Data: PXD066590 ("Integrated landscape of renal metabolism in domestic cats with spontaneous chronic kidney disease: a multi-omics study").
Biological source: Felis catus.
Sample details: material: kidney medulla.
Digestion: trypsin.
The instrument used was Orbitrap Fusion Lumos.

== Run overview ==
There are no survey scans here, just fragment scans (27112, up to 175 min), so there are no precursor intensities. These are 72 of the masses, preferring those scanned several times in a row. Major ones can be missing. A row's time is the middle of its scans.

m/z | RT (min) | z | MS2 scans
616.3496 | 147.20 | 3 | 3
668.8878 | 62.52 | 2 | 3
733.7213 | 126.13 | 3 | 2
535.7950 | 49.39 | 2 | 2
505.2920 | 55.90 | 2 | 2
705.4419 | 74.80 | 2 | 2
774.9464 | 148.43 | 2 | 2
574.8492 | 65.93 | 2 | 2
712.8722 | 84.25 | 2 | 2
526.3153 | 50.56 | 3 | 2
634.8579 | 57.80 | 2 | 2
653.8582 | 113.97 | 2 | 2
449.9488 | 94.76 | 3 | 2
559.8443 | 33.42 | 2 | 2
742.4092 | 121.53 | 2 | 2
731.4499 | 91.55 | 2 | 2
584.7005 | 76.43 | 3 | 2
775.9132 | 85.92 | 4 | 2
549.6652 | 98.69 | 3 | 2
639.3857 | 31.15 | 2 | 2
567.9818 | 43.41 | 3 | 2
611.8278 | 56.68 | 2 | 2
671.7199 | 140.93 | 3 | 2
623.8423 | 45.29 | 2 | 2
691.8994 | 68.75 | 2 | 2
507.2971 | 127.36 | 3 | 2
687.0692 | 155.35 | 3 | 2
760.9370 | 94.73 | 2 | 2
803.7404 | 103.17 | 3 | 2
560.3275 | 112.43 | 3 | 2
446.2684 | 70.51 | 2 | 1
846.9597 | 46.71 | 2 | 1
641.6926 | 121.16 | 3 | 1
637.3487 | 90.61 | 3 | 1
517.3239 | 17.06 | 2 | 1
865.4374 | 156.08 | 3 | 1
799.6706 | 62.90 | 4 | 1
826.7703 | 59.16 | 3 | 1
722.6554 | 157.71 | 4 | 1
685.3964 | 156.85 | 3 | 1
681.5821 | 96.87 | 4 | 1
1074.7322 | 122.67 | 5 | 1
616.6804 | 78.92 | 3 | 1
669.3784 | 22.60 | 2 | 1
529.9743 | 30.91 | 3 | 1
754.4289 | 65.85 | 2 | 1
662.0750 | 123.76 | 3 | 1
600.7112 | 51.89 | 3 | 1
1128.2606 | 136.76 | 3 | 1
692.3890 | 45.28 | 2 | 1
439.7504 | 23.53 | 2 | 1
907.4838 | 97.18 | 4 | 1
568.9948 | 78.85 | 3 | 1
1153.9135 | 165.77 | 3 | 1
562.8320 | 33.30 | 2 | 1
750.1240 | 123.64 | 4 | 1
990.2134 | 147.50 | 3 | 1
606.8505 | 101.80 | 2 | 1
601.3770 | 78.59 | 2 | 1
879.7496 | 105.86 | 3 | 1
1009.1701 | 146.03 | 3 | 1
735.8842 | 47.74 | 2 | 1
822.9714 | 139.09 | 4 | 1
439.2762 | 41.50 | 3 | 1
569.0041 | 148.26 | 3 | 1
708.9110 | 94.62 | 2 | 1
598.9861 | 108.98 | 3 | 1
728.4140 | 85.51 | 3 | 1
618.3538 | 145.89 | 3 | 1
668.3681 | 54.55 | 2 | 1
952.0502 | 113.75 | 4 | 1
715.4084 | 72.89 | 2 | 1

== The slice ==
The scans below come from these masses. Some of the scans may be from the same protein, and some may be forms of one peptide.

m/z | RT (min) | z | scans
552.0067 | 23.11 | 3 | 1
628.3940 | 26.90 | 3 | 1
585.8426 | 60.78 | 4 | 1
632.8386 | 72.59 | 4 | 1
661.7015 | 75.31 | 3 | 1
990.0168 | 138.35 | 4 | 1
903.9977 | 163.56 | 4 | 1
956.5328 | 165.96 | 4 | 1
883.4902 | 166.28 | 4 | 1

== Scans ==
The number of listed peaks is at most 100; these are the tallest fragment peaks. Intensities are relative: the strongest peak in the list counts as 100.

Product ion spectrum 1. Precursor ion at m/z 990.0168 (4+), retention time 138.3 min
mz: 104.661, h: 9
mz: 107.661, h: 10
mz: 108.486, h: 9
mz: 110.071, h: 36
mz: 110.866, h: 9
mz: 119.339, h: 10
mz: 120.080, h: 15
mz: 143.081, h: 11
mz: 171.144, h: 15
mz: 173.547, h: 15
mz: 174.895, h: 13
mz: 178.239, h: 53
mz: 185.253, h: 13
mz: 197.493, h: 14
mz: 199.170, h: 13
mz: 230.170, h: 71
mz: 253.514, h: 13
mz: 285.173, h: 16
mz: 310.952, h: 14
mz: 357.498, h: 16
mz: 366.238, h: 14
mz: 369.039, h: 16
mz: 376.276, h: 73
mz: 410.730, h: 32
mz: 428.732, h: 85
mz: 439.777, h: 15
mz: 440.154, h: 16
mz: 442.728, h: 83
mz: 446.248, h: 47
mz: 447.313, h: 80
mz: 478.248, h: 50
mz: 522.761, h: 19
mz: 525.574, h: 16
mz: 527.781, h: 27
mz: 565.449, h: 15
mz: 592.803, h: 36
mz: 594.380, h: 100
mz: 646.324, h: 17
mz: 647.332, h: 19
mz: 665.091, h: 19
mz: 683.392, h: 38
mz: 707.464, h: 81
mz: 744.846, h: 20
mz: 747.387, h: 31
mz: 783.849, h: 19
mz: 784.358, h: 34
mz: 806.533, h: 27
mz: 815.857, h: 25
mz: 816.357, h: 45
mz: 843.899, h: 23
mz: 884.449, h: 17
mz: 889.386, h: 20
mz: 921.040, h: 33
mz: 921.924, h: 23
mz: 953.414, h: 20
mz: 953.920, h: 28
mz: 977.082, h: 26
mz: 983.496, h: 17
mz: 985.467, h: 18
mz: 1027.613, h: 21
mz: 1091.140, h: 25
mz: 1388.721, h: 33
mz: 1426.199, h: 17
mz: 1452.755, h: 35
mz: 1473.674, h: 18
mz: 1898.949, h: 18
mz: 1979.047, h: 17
Peak assignments:
y1 +K(tmt) 376.276
y2 +A 447.313
y3 +F 594.380
y4 +L 707.464
y5 +V 806.533
y13²⁺ 977.082
b4 747.387
b5 +H 884.449
b5²⁺ 442.728
b6²⁺ +A 478.248
b7²⁺ +V 527.781
b12²⁺ 815.857
b13²⁺ +F 889.386
b14²⁺ +Q 953.414
b4-CH4SO 683.392
imm(H) 110.071
imm(F) 120.080
whole tag 230.170
b12²⁺+i 816.357
b14²⁺+i 953.920
Best match: (tmt)-QLM(ox)EHAVEGDC(cam)DFQVLK(tmt)QDGQFTVLFAK(tmt)
Probability correct: 90%
Other possibilities: none

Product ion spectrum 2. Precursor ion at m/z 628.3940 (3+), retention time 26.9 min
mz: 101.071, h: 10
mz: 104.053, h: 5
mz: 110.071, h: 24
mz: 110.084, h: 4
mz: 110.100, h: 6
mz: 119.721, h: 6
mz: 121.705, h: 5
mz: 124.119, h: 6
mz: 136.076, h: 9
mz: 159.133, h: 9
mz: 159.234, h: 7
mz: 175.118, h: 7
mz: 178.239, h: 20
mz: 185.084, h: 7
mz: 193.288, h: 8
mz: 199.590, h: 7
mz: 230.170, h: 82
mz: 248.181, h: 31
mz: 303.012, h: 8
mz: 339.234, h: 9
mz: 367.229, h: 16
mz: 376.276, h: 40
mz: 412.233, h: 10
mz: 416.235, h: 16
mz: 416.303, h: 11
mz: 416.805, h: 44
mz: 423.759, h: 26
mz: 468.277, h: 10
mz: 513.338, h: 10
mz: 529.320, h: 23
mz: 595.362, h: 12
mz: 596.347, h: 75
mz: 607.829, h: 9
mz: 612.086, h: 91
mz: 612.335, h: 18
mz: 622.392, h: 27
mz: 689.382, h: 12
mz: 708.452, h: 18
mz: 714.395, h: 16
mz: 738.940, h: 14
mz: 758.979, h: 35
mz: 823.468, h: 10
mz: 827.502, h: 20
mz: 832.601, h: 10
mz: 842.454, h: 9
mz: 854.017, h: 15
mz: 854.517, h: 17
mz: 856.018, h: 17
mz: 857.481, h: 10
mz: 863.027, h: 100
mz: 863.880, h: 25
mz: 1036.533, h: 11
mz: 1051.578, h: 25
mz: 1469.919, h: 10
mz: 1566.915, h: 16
Peak assignments:
y1 +K(tmt) 376.276
y3 +K(tmt)V 832.601
y3²⁺ 416.805
y8²⁺ 708.452
y9²⁺ +T 758.979
b1 +(tmt)-H 367.229
b2 +T 468.277
b5 +LNQ 823.468
b5²⁺ 412.233
b7 +ID 1051.578
a1 339.234
prec-H2O³⁺ 622.392
imm(Q) 101.071
imm(H) 110.071
whole tag 230.170
Best match: (tmt)-HTLNQIDK(tmt)VK(tmt)
Probability correct: 98%
Other possibilities: none

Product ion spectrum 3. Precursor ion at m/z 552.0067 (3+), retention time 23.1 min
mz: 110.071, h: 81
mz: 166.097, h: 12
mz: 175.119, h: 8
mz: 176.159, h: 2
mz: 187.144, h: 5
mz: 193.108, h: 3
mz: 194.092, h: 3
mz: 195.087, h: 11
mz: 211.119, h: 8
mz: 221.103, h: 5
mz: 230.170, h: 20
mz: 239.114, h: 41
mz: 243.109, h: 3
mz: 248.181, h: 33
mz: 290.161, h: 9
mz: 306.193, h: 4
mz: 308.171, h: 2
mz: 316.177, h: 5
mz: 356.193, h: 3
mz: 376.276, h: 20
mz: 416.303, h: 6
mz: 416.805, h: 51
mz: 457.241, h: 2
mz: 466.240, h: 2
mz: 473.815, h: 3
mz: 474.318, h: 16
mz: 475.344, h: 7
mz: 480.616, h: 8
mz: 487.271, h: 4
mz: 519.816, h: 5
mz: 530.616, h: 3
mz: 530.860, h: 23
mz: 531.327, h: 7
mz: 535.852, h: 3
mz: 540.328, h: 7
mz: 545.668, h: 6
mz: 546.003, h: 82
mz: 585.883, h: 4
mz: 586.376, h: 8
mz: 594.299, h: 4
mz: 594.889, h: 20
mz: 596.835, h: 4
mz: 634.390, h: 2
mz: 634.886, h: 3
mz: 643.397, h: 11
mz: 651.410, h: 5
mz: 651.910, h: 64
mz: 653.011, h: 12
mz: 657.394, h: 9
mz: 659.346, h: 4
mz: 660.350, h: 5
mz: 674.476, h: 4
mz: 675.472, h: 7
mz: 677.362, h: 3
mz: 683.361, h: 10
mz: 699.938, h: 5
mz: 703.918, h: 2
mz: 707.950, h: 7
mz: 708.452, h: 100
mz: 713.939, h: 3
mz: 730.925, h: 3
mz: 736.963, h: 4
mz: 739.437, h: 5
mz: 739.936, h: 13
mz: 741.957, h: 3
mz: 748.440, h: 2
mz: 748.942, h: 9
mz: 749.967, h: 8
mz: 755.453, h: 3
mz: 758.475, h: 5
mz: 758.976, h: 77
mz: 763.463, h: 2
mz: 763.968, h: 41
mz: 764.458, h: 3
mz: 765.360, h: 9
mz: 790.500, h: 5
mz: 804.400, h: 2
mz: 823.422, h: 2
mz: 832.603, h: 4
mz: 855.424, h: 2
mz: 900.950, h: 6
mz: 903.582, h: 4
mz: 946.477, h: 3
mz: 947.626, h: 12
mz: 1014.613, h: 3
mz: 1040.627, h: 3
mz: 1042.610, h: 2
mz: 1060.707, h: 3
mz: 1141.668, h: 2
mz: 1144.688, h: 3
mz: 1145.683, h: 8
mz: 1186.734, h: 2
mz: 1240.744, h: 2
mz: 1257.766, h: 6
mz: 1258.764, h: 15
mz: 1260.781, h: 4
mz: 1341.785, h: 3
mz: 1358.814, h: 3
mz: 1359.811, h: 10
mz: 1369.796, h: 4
Compared with scan 2, the neutral mass is about 229.16 Da lighter. Recurring here: that scan's y1, y3, y3²⁺, y8²⁺ and y9²⁺. Moved by the same mass: scan 2's b2 to 239.114, b5 to 594.299.
Peak assignments:
y1 +K(tmt) 376.276
y2 +V 475.344
y3 +K(tmt) 832.603
y3²⁺ 416.805
y4 +D 947.626
y4²⁺ 474.318
y5 +I 1060.707
y5²⁺ 530.860
y6²⁺ +Q 594.889
y7²⁺ +N 651.910
y8²⁺ +L 708.452
y9²⁺ +T 758.976
b2 +HT 239.114
b4 +LN 466.240
b5 +Q 594.299
y6-H2O²⁺ 585.883
y6-NH3²⁺ 586.376
y7-NH3²⁺ 643.397
y8-NH3²⁺ 699.938
y9-H2O²⁺ 749.967
b2-H2O 221.103
b7-H2O 804.400
a2 211.119
prec-H2O³⁺ 546.003
internal NQ 243.109
internal LNQ 356.193
internal TLNQ 457.241
imm(H) 110.071
whole tag 230.170
Best match: HTLNQIDK(tmt)VK(tmt)
Probability correct: 99%
Other possibilities: none

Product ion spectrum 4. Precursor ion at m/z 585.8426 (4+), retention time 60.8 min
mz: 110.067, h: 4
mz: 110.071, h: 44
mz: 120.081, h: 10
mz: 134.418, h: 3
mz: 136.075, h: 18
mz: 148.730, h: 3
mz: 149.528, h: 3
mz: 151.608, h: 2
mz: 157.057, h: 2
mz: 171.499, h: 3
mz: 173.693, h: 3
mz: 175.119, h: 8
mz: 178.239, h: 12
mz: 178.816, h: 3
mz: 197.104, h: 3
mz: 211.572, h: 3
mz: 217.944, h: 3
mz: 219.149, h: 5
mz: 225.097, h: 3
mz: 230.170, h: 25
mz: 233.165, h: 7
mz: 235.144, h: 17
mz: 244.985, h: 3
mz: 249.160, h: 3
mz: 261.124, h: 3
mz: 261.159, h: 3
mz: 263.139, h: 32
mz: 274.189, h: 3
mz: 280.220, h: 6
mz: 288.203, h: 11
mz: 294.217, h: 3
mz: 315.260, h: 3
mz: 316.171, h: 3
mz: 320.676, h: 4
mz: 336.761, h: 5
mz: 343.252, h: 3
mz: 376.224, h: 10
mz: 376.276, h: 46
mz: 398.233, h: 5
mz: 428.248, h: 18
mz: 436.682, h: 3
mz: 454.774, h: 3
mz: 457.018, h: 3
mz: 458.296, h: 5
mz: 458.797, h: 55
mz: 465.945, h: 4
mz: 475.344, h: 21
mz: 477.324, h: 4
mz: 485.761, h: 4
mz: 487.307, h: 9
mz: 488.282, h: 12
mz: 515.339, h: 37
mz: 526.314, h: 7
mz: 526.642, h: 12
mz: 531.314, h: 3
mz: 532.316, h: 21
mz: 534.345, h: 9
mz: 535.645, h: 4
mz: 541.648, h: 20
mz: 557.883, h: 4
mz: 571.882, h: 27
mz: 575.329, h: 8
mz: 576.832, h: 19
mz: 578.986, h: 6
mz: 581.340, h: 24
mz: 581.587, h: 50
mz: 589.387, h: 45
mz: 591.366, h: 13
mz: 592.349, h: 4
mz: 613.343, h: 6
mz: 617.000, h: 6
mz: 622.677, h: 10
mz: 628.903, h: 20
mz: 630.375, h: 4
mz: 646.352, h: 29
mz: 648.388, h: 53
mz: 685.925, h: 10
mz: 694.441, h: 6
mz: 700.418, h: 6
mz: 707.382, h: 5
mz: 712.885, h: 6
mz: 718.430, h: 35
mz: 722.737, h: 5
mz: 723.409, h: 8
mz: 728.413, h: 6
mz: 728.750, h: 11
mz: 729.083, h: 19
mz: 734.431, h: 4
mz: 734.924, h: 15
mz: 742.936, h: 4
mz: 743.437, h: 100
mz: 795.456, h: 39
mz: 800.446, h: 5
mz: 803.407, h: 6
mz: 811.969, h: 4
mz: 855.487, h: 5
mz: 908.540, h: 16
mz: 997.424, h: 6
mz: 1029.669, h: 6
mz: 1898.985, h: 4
Peak assignments:
y1 +K(tmt) 376.276
y2 +V 475.344
y3 +N 589.387
y4 +E 718.430
y5 +H 855.487
y5²⁺ 428.248
y6²⁺ +D 485.761
y10²⁺ 712.885
b1²⁺ +(tmt)-K(tmt) 294.217
b4²⁺ +LTD 458.797
b5 +I 1029.669
b5²⁺ 515.339
b6²⁺ +I 571.882
b7²⁺ +N 628.903
b8²⁺ +N 685.925
b9²⁺ +D 743.437
b10²⁺ +H 811.969
b10³⁺ 541.648
b12³⁺ +EN 622.677
y4-H2O 700.418
b9-H2O²⁺ 734.431
b9-NH3²⁺ 734.924
prec-H2O⁴⁺ 581.340
prec-NH3⁴⁺ 581.587
imm(H) 110.071
whole tag 230.170
Best match: (tmt)-K(tmt)LTDIINNDHENVK(tmt)
Probability correct: 99%
Other possibilities: none

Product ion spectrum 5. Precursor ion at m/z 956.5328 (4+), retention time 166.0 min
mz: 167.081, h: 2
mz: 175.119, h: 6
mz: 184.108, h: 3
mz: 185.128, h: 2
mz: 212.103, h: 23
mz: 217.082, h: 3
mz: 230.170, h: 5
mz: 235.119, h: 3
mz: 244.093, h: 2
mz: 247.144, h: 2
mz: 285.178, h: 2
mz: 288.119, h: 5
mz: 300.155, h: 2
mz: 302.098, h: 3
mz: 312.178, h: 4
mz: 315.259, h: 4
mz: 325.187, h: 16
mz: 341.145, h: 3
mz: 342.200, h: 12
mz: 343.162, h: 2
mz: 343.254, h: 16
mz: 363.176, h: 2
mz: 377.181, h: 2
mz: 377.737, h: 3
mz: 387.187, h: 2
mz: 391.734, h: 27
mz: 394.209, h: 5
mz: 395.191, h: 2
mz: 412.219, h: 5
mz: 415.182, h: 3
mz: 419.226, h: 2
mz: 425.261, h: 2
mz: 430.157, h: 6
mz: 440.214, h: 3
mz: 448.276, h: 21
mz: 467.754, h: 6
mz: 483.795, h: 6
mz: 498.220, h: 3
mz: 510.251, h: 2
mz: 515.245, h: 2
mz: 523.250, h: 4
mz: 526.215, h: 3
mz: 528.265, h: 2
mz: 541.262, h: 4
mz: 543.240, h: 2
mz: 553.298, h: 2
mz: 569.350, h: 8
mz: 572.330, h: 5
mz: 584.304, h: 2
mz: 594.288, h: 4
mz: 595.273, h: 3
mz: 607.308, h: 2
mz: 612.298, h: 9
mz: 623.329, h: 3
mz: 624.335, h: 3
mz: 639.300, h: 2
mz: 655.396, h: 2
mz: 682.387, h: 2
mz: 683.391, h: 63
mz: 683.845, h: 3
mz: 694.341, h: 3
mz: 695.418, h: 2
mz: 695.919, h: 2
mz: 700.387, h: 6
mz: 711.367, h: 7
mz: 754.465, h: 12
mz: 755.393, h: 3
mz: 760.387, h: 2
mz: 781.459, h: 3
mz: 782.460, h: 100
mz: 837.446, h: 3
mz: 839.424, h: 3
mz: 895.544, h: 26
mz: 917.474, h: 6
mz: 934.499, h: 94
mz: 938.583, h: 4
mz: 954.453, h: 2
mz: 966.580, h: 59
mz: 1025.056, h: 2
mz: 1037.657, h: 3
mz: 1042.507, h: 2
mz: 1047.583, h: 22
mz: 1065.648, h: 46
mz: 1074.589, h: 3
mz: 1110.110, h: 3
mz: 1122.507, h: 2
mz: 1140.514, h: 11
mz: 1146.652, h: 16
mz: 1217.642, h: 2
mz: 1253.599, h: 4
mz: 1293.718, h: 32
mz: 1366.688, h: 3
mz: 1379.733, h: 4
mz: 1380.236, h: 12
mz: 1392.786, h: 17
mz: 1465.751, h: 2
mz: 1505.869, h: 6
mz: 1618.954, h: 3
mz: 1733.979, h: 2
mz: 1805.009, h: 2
Peak assignments:
y1 +R 175.119
y2 +H 312.178
y3 +I 425.261
y4 +F 572.330
y5 +Q 700.387
y6 +H 837.446
y6²⁺ 419.226
y7 +P 934.499
y7²⁺ 467.754
y8 +I 1047.583
y9 +V 1146.652
y10 +F 1293.718
y11 +V 1392.786
y12 +L 1505.869
y13 +L 1618.954
y14 +D 1733.979
y15 +A 1805.009
y21²⁺ 1217.642
y24²⁺ +PNL 1379.733
b1 +(tmt)-L 343.254
b3 +PE 569.350
b4 +N 683.391
b5 +V 782.460
b6 +I 895.544
b7 +A 966.580
b8 +V 1065.648
y7-NH3 917.474
a1 315.259
a4 655.396
a5 754.465
a7 938.583
a8 1037.657
internal PN-CO 184.108
internal IA 185.128
internal PN 212.103
internal SE 217.082
internal PH 235.119
internal EN 244.093
internal VF 247.144
internal SEA 288.119
internal EAV 300.155
internal DAD 302.098
internal PNL 325.187
internal PEN 341.145
internal DLL 342.200
internal ENV 343.162
internal PHQ 363.176
internal SEAV 387.187
internal PNLS 412.219
internal DADL 415.182
internal QDAD 430.157
internal PENV 440.214
internal PNLSE 541.262
internal PENVI 553.298
internal PNLSEA 612.298
internal PHQFI 623.329
internal PENVIA 624.335
internal PHQFIH 760.387
whole tag 230.170
y24²⁺+i 1380.236
Best match: (tmt)-LPENVIAVPNLSEAVQDADLLVFVIPHQFIHR
Probability correct: 99%
Other possibilities: none

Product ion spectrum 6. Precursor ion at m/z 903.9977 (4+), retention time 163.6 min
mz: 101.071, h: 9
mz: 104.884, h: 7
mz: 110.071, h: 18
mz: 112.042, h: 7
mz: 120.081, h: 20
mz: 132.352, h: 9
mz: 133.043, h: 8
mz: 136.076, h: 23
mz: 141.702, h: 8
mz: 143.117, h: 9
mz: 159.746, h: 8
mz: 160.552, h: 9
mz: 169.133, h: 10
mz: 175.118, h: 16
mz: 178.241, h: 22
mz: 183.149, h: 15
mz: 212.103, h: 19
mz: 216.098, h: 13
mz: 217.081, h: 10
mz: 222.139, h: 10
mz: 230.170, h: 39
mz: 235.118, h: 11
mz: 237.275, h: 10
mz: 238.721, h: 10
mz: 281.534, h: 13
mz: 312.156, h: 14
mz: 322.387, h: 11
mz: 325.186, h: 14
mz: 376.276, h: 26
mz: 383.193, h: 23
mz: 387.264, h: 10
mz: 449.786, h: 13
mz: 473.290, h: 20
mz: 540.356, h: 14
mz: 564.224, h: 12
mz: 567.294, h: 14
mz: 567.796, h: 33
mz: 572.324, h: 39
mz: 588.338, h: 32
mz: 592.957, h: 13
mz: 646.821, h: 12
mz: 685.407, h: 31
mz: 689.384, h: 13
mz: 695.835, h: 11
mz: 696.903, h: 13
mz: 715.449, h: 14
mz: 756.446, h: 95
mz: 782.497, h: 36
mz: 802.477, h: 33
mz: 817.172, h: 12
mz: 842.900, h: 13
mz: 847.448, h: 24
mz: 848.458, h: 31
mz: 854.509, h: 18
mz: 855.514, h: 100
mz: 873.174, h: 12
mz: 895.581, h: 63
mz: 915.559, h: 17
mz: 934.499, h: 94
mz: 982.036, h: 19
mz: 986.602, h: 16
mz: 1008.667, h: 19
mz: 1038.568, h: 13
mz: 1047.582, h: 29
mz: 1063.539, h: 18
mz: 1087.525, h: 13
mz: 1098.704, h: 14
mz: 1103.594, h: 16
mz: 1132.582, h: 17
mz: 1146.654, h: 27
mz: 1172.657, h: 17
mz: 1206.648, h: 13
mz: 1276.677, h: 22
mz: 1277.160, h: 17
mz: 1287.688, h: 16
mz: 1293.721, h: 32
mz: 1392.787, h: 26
Against scan 5, this peptide measures about 210.14 Da lighter. Recurring here: scan 5's y1, y7, y8, y9, y10 and y11. Moved by the same mass: that scan's b5 to 572.324 (b3 here), b6 to 685.407 (b4 here), b7 to 756.446 (b5 here), b8 to 855.514 (b6 here).
Peak assignments:
y1 +R 175.118
y7 934.499
y8 +I 1047.582
y9 +V 1146.654
y10 +F 1293.721
y11 +V 1392.787
y11²⁺ 696.903
b3 +(tmt)-ENV 572.324
b4 +I 685.407
b5 +A 756.446
b6 +V 855.514
internal PNL 325.186
imm(Q) 101.071
imm(H) 110.071
imm(F) 120.081
whole tag 230.170
Best match: (tmt)-ENVIAVPNLSEAVQDADLLVFVIPHQFIHR
Probability correct: 90%
Other possibilities: none

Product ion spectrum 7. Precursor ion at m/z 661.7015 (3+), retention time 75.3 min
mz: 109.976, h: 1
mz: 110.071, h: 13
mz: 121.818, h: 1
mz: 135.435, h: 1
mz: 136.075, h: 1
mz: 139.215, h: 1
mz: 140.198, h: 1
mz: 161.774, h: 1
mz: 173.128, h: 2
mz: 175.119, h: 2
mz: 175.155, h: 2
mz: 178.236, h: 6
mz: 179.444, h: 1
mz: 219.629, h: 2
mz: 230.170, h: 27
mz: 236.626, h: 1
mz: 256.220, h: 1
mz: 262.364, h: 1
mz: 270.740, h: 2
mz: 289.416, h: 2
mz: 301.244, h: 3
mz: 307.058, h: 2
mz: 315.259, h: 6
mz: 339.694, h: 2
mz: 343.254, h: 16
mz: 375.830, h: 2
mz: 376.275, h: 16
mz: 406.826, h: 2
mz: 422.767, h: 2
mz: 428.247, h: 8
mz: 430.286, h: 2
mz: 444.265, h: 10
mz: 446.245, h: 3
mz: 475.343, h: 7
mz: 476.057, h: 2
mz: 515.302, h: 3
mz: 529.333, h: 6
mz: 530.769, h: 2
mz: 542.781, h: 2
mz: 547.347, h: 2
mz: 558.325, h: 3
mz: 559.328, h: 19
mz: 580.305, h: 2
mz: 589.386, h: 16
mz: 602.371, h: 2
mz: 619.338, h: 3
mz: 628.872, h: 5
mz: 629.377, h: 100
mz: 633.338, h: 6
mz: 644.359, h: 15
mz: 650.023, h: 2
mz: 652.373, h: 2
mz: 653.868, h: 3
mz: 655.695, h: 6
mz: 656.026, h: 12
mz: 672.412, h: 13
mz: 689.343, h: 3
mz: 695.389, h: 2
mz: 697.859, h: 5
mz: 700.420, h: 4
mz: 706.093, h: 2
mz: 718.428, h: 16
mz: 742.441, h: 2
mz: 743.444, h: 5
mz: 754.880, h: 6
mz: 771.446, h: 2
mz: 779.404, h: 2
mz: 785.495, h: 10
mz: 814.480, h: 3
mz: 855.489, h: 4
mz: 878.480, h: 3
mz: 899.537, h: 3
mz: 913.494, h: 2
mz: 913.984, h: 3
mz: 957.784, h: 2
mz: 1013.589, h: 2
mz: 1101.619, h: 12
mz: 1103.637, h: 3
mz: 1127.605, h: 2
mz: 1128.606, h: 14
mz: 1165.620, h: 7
Relative to scan 4, this peptide measures about 357.26 Da lighter. Recurring here: that scan's y1, y2, y3, y4, y5 and y5²⁺. Shifted by that mass, divided by the ion's charge: scan 4's b5 to 672.412 (b4 here), b10²⁺ to 633.338 (b9²⁺ here).
Peak assignments:
y1 +K(tmt) 376.275
y2 +V 475.343
y3 +N 589.386
y4 +E 718.428
y5 +H 855.489
y5²⁺ 428.247
y7²⁺ +ND 542.781
b1 +(tmt)-L 343.254
b3 +TD 559.328
b4 +I 672.412
b5 +I 785.495
b6 +N 899.537
b7 +N 1013.589
b8 +D 1128.606
b9²⁺ +H 633.338
b10²⁺ +E 697.859
b11²⁺ +N 754.880
y4-H2O 700.420
b10-NH3²⁺ 689.343
a1 315.259
prec-H2O³⁺ 655.695
prec-NH3³⁺ 656.026
imm(H) 110.071
whole tag 230.170
Best match: (tmt)-LTDIINNDHENVK(tmt)
Probability correct: 99%
Other possibilities: none

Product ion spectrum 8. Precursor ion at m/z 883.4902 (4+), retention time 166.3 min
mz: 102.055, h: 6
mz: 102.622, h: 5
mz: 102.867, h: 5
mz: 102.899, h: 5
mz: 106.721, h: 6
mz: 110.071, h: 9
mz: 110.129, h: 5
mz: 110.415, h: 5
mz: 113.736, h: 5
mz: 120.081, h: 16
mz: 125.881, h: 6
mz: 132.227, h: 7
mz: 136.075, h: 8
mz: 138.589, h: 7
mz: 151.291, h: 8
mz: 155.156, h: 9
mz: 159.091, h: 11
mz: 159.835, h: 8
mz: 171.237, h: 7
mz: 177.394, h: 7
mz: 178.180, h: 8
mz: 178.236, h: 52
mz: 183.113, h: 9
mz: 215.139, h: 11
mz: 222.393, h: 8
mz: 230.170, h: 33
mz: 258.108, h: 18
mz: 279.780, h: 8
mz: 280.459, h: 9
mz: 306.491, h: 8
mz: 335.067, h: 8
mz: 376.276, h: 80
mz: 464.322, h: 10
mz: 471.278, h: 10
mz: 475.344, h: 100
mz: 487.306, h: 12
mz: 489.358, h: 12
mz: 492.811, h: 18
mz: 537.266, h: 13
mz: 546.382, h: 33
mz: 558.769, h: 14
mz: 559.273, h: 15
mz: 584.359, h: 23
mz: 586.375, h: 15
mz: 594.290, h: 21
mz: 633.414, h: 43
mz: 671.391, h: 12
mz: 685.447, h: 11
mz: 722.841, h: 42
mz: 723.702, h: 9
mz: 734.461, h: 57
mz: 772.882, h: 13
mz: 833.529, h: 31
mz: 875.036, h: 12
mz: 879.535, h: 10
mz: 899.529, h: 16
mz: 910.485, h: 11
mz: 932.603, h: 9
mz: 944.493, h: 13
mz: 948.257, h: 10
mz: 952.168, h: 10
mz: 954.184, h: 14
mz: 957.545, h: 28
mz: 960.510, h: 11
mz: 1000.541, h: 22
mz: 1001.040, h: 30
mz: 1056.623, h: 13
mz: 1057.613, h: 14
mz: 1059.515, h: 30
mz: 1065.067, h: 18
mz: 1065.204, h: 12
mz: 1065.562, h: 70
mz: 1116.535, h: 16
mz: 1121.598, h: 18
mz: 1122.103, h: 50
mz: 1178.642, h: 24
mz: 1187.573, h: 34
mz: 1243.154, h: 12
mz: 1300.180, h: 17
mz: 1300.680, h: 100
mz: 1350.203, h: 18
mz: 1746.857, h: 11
Peak assignments:
y1 +K(tmt) 376.276
y2 +V 475.344
y3 +A 546.382
y4 +S 633.414
y5 +T 734.461
y6 +V 833.529
y7 +V 932.603
y23³⁺ 954.184
b3 +(tmt)-GPS 471.278
b4 +L 584.359
b5 +S 671.391
b8 +GTD 944.493
b9 +D 1059.515
b10 +G 1116.535
b11 +A 1187.573
b16²⁺ 1000.541
b17²⁺ +E 1065.067
b18²⁺ +I 1121.598
b21²⁺ +LED 1300.180
internal VK(tmt)E 586.375
internal EVVK(tmt) 685.447
imm(E) 102.055
whole tag 230.170
b16²⁺+i 1001.040
Best match: (tmt)-GPSLSGTDDGAQEVVK(tmt)EILEDVVTSAVK(tmt)
Probability correct: 99%
Other possibilities: none

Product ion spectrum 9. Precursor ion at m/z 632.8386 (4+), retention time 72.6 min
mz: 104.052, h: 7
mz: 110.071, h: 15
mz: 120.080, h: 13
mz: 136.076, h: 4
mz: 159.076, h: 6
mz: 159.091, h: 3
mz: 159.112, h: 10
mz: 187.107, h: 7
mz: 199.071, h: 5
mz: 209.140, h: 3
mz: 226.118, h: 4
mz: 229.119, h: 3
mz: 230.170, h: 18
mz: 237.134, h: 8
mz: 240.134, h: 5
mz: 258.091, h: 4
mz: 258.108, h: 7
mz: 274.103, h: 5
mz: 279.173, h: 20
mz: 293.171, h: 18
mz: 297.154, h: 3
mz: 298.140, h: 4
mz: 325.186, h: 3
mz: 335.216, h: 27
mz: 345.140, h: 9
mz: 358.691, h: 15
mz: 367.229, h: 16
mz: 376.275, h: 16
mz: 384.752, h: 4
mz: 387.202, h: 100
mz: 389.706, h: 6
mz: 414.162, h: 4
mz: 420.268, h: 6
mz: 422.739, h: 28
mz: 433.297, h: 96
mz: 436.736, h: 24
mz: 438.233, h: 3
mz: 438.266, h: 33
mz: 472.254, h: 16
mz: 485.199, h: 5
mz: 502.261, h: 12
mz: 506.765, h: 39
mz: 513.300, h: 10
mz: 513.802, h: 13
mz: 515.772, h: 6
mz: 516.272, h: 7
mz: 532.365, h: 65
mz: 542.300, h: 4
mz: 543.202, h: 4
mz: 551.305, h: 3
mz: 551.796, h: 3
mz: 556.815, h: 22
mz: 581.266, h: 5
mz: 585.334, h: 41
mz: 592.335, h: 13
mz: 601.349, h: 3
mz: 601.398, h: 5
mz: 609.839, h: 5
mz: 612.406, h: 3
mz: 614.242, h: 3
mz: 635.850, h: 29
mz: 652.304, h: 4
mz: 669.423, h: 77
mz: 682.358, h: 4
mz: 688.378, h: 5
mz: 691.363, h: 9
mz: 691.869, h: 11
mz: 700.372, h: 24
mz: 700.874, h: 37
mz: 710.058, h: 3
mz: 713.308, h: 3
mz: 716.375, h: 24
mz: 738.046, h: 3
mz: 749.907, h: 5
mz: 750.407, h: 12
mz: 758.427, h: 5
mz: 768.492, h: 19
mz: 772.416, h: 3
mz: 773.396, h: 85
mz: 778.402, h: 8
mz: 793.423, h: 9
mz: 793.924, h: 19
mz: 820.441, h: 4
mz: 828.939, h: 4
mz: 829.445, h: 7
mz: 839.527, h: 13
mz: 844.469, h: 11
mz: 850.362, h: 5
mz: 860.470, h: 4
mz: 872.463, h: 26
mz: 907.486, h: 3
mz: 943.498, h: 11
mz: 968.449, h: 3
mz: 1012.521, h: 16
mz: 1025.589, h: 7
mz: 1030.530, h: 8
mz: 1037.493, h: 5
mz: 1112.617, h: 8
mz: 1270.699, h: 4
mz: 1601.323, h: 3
Peak assignments:
y1 +K(tmt) 376.275
y2 +G 433.297
y3 +V 532.365
y4 +H 669.423
y4²⁺ 335.216
y5 +V 768.492
y5²⁺ 384.752
y6 +A 839.527
y6²⁺ 420.268
y8 +GE 1025.589
y8²⁺ 513.300
y9 +S 1112.617
y9²⁺ 556.815
y10²⁺ +A 592.335
y11 +S 1270.699
y11²⁺ 635.850
y12²⁺ +E 700.372
y13²⁺ +V 749.907
y14²⁺ +S 793.423
y15²⁺ +A 828.939
b1 +(tmt)-H 367.229
b2 +A 438.266
b3 +F 585.334
b3²⁺ 293.171
b4 +M 716.375
b4²⁺ 358.691
b5 +G 773.396
b5²⁺ 387.202
b6 +V 872.463
b6²⁺ 436.736
b7 +A 943.498
b7²⁺ 472.254
b8 +S 1030.530
b8²⁺ 515.772
y12-H2O²⁺ 691.363
b8-H2O 1012.521
b8-H2O²⁺ 506.765
a4 688.378
a6 844.469
internal AS 159.076
internal SV-CO 159.112
internal SV 187.107
internal VH-CO 209.140
internal VE 229.119
internal VH 237.134
internal GEA 258.108
internal SGE 274.103
internal ASGE 345.140
imm(M) 104.052
imm(H) 110.071
imm(F) 120.080
whole tag 230.170
y8²⁺+i 513.802
b8²⁺+i 516.272
y12-H2O²⁺+i 691.869
y12²⁺+i 700.874
y15²⁺+i 829.445
Best match: (tmt)-HAFMGVASVESASGEAVHVGK(tmt)
Probability correct: 99%
Other possibilities: none

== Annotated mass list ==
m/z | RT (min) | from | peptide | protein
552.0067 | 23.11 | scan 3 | HTLNQIDK(tmt)VK(tmt) | AHSG
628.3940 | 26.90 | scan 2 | (tmt)-HTLNQIDK(tmt)VK(tmt) | AHSG
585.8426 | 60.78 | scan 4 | (tmt)-K(tmt)LTDIINNDHENVK(tmt) | GPD1L
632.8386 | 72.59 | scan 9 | (tmt)-HAFMGVASVESASGEAVHVGK(tmt) | AHSG
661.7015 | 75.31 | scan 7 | (tmt)-LTDIINNDHENVK(tmt) | GPD1L
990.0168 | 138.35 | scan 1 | (tmt)-QLM(ox)EHAVEGDC(cam)DFQVLK(tmt)QDGQFTVLFAK(tmt) | AHSG
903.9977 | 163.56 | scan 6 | (tmt)-ENVIAVPNLSEAVQDADLLVFVIPHQFIHR | GPD1L
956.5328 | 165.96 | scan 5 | (tmt)-LPENVIAVPNLSEAVQDADLLVFVIPHQFIHR | GPD1L
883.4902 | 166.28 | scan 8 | (tmt)-GPSLSGTDDGAQEVVK(tmt)EILEDVVTSAVK(tmt) | ARFGEF2

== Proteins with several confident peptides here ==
- Scans 1, 2, 3 and 9: 3 peptides of Alpha-2-HS-glycoprotein (AHSG, A0ABI7YYG7). These scans cover residues 58-67, 104-131 and 312-332 of its 361 residues.
- Scans 4, 5, 6 and 7: 4 peptides of Glycerol-3-phosphate dehydrogenase [NAD(+)] (GPD1L, A0ABI7WYZ4). These scans cover residues 51-64 and 71-102 of its 351 residues.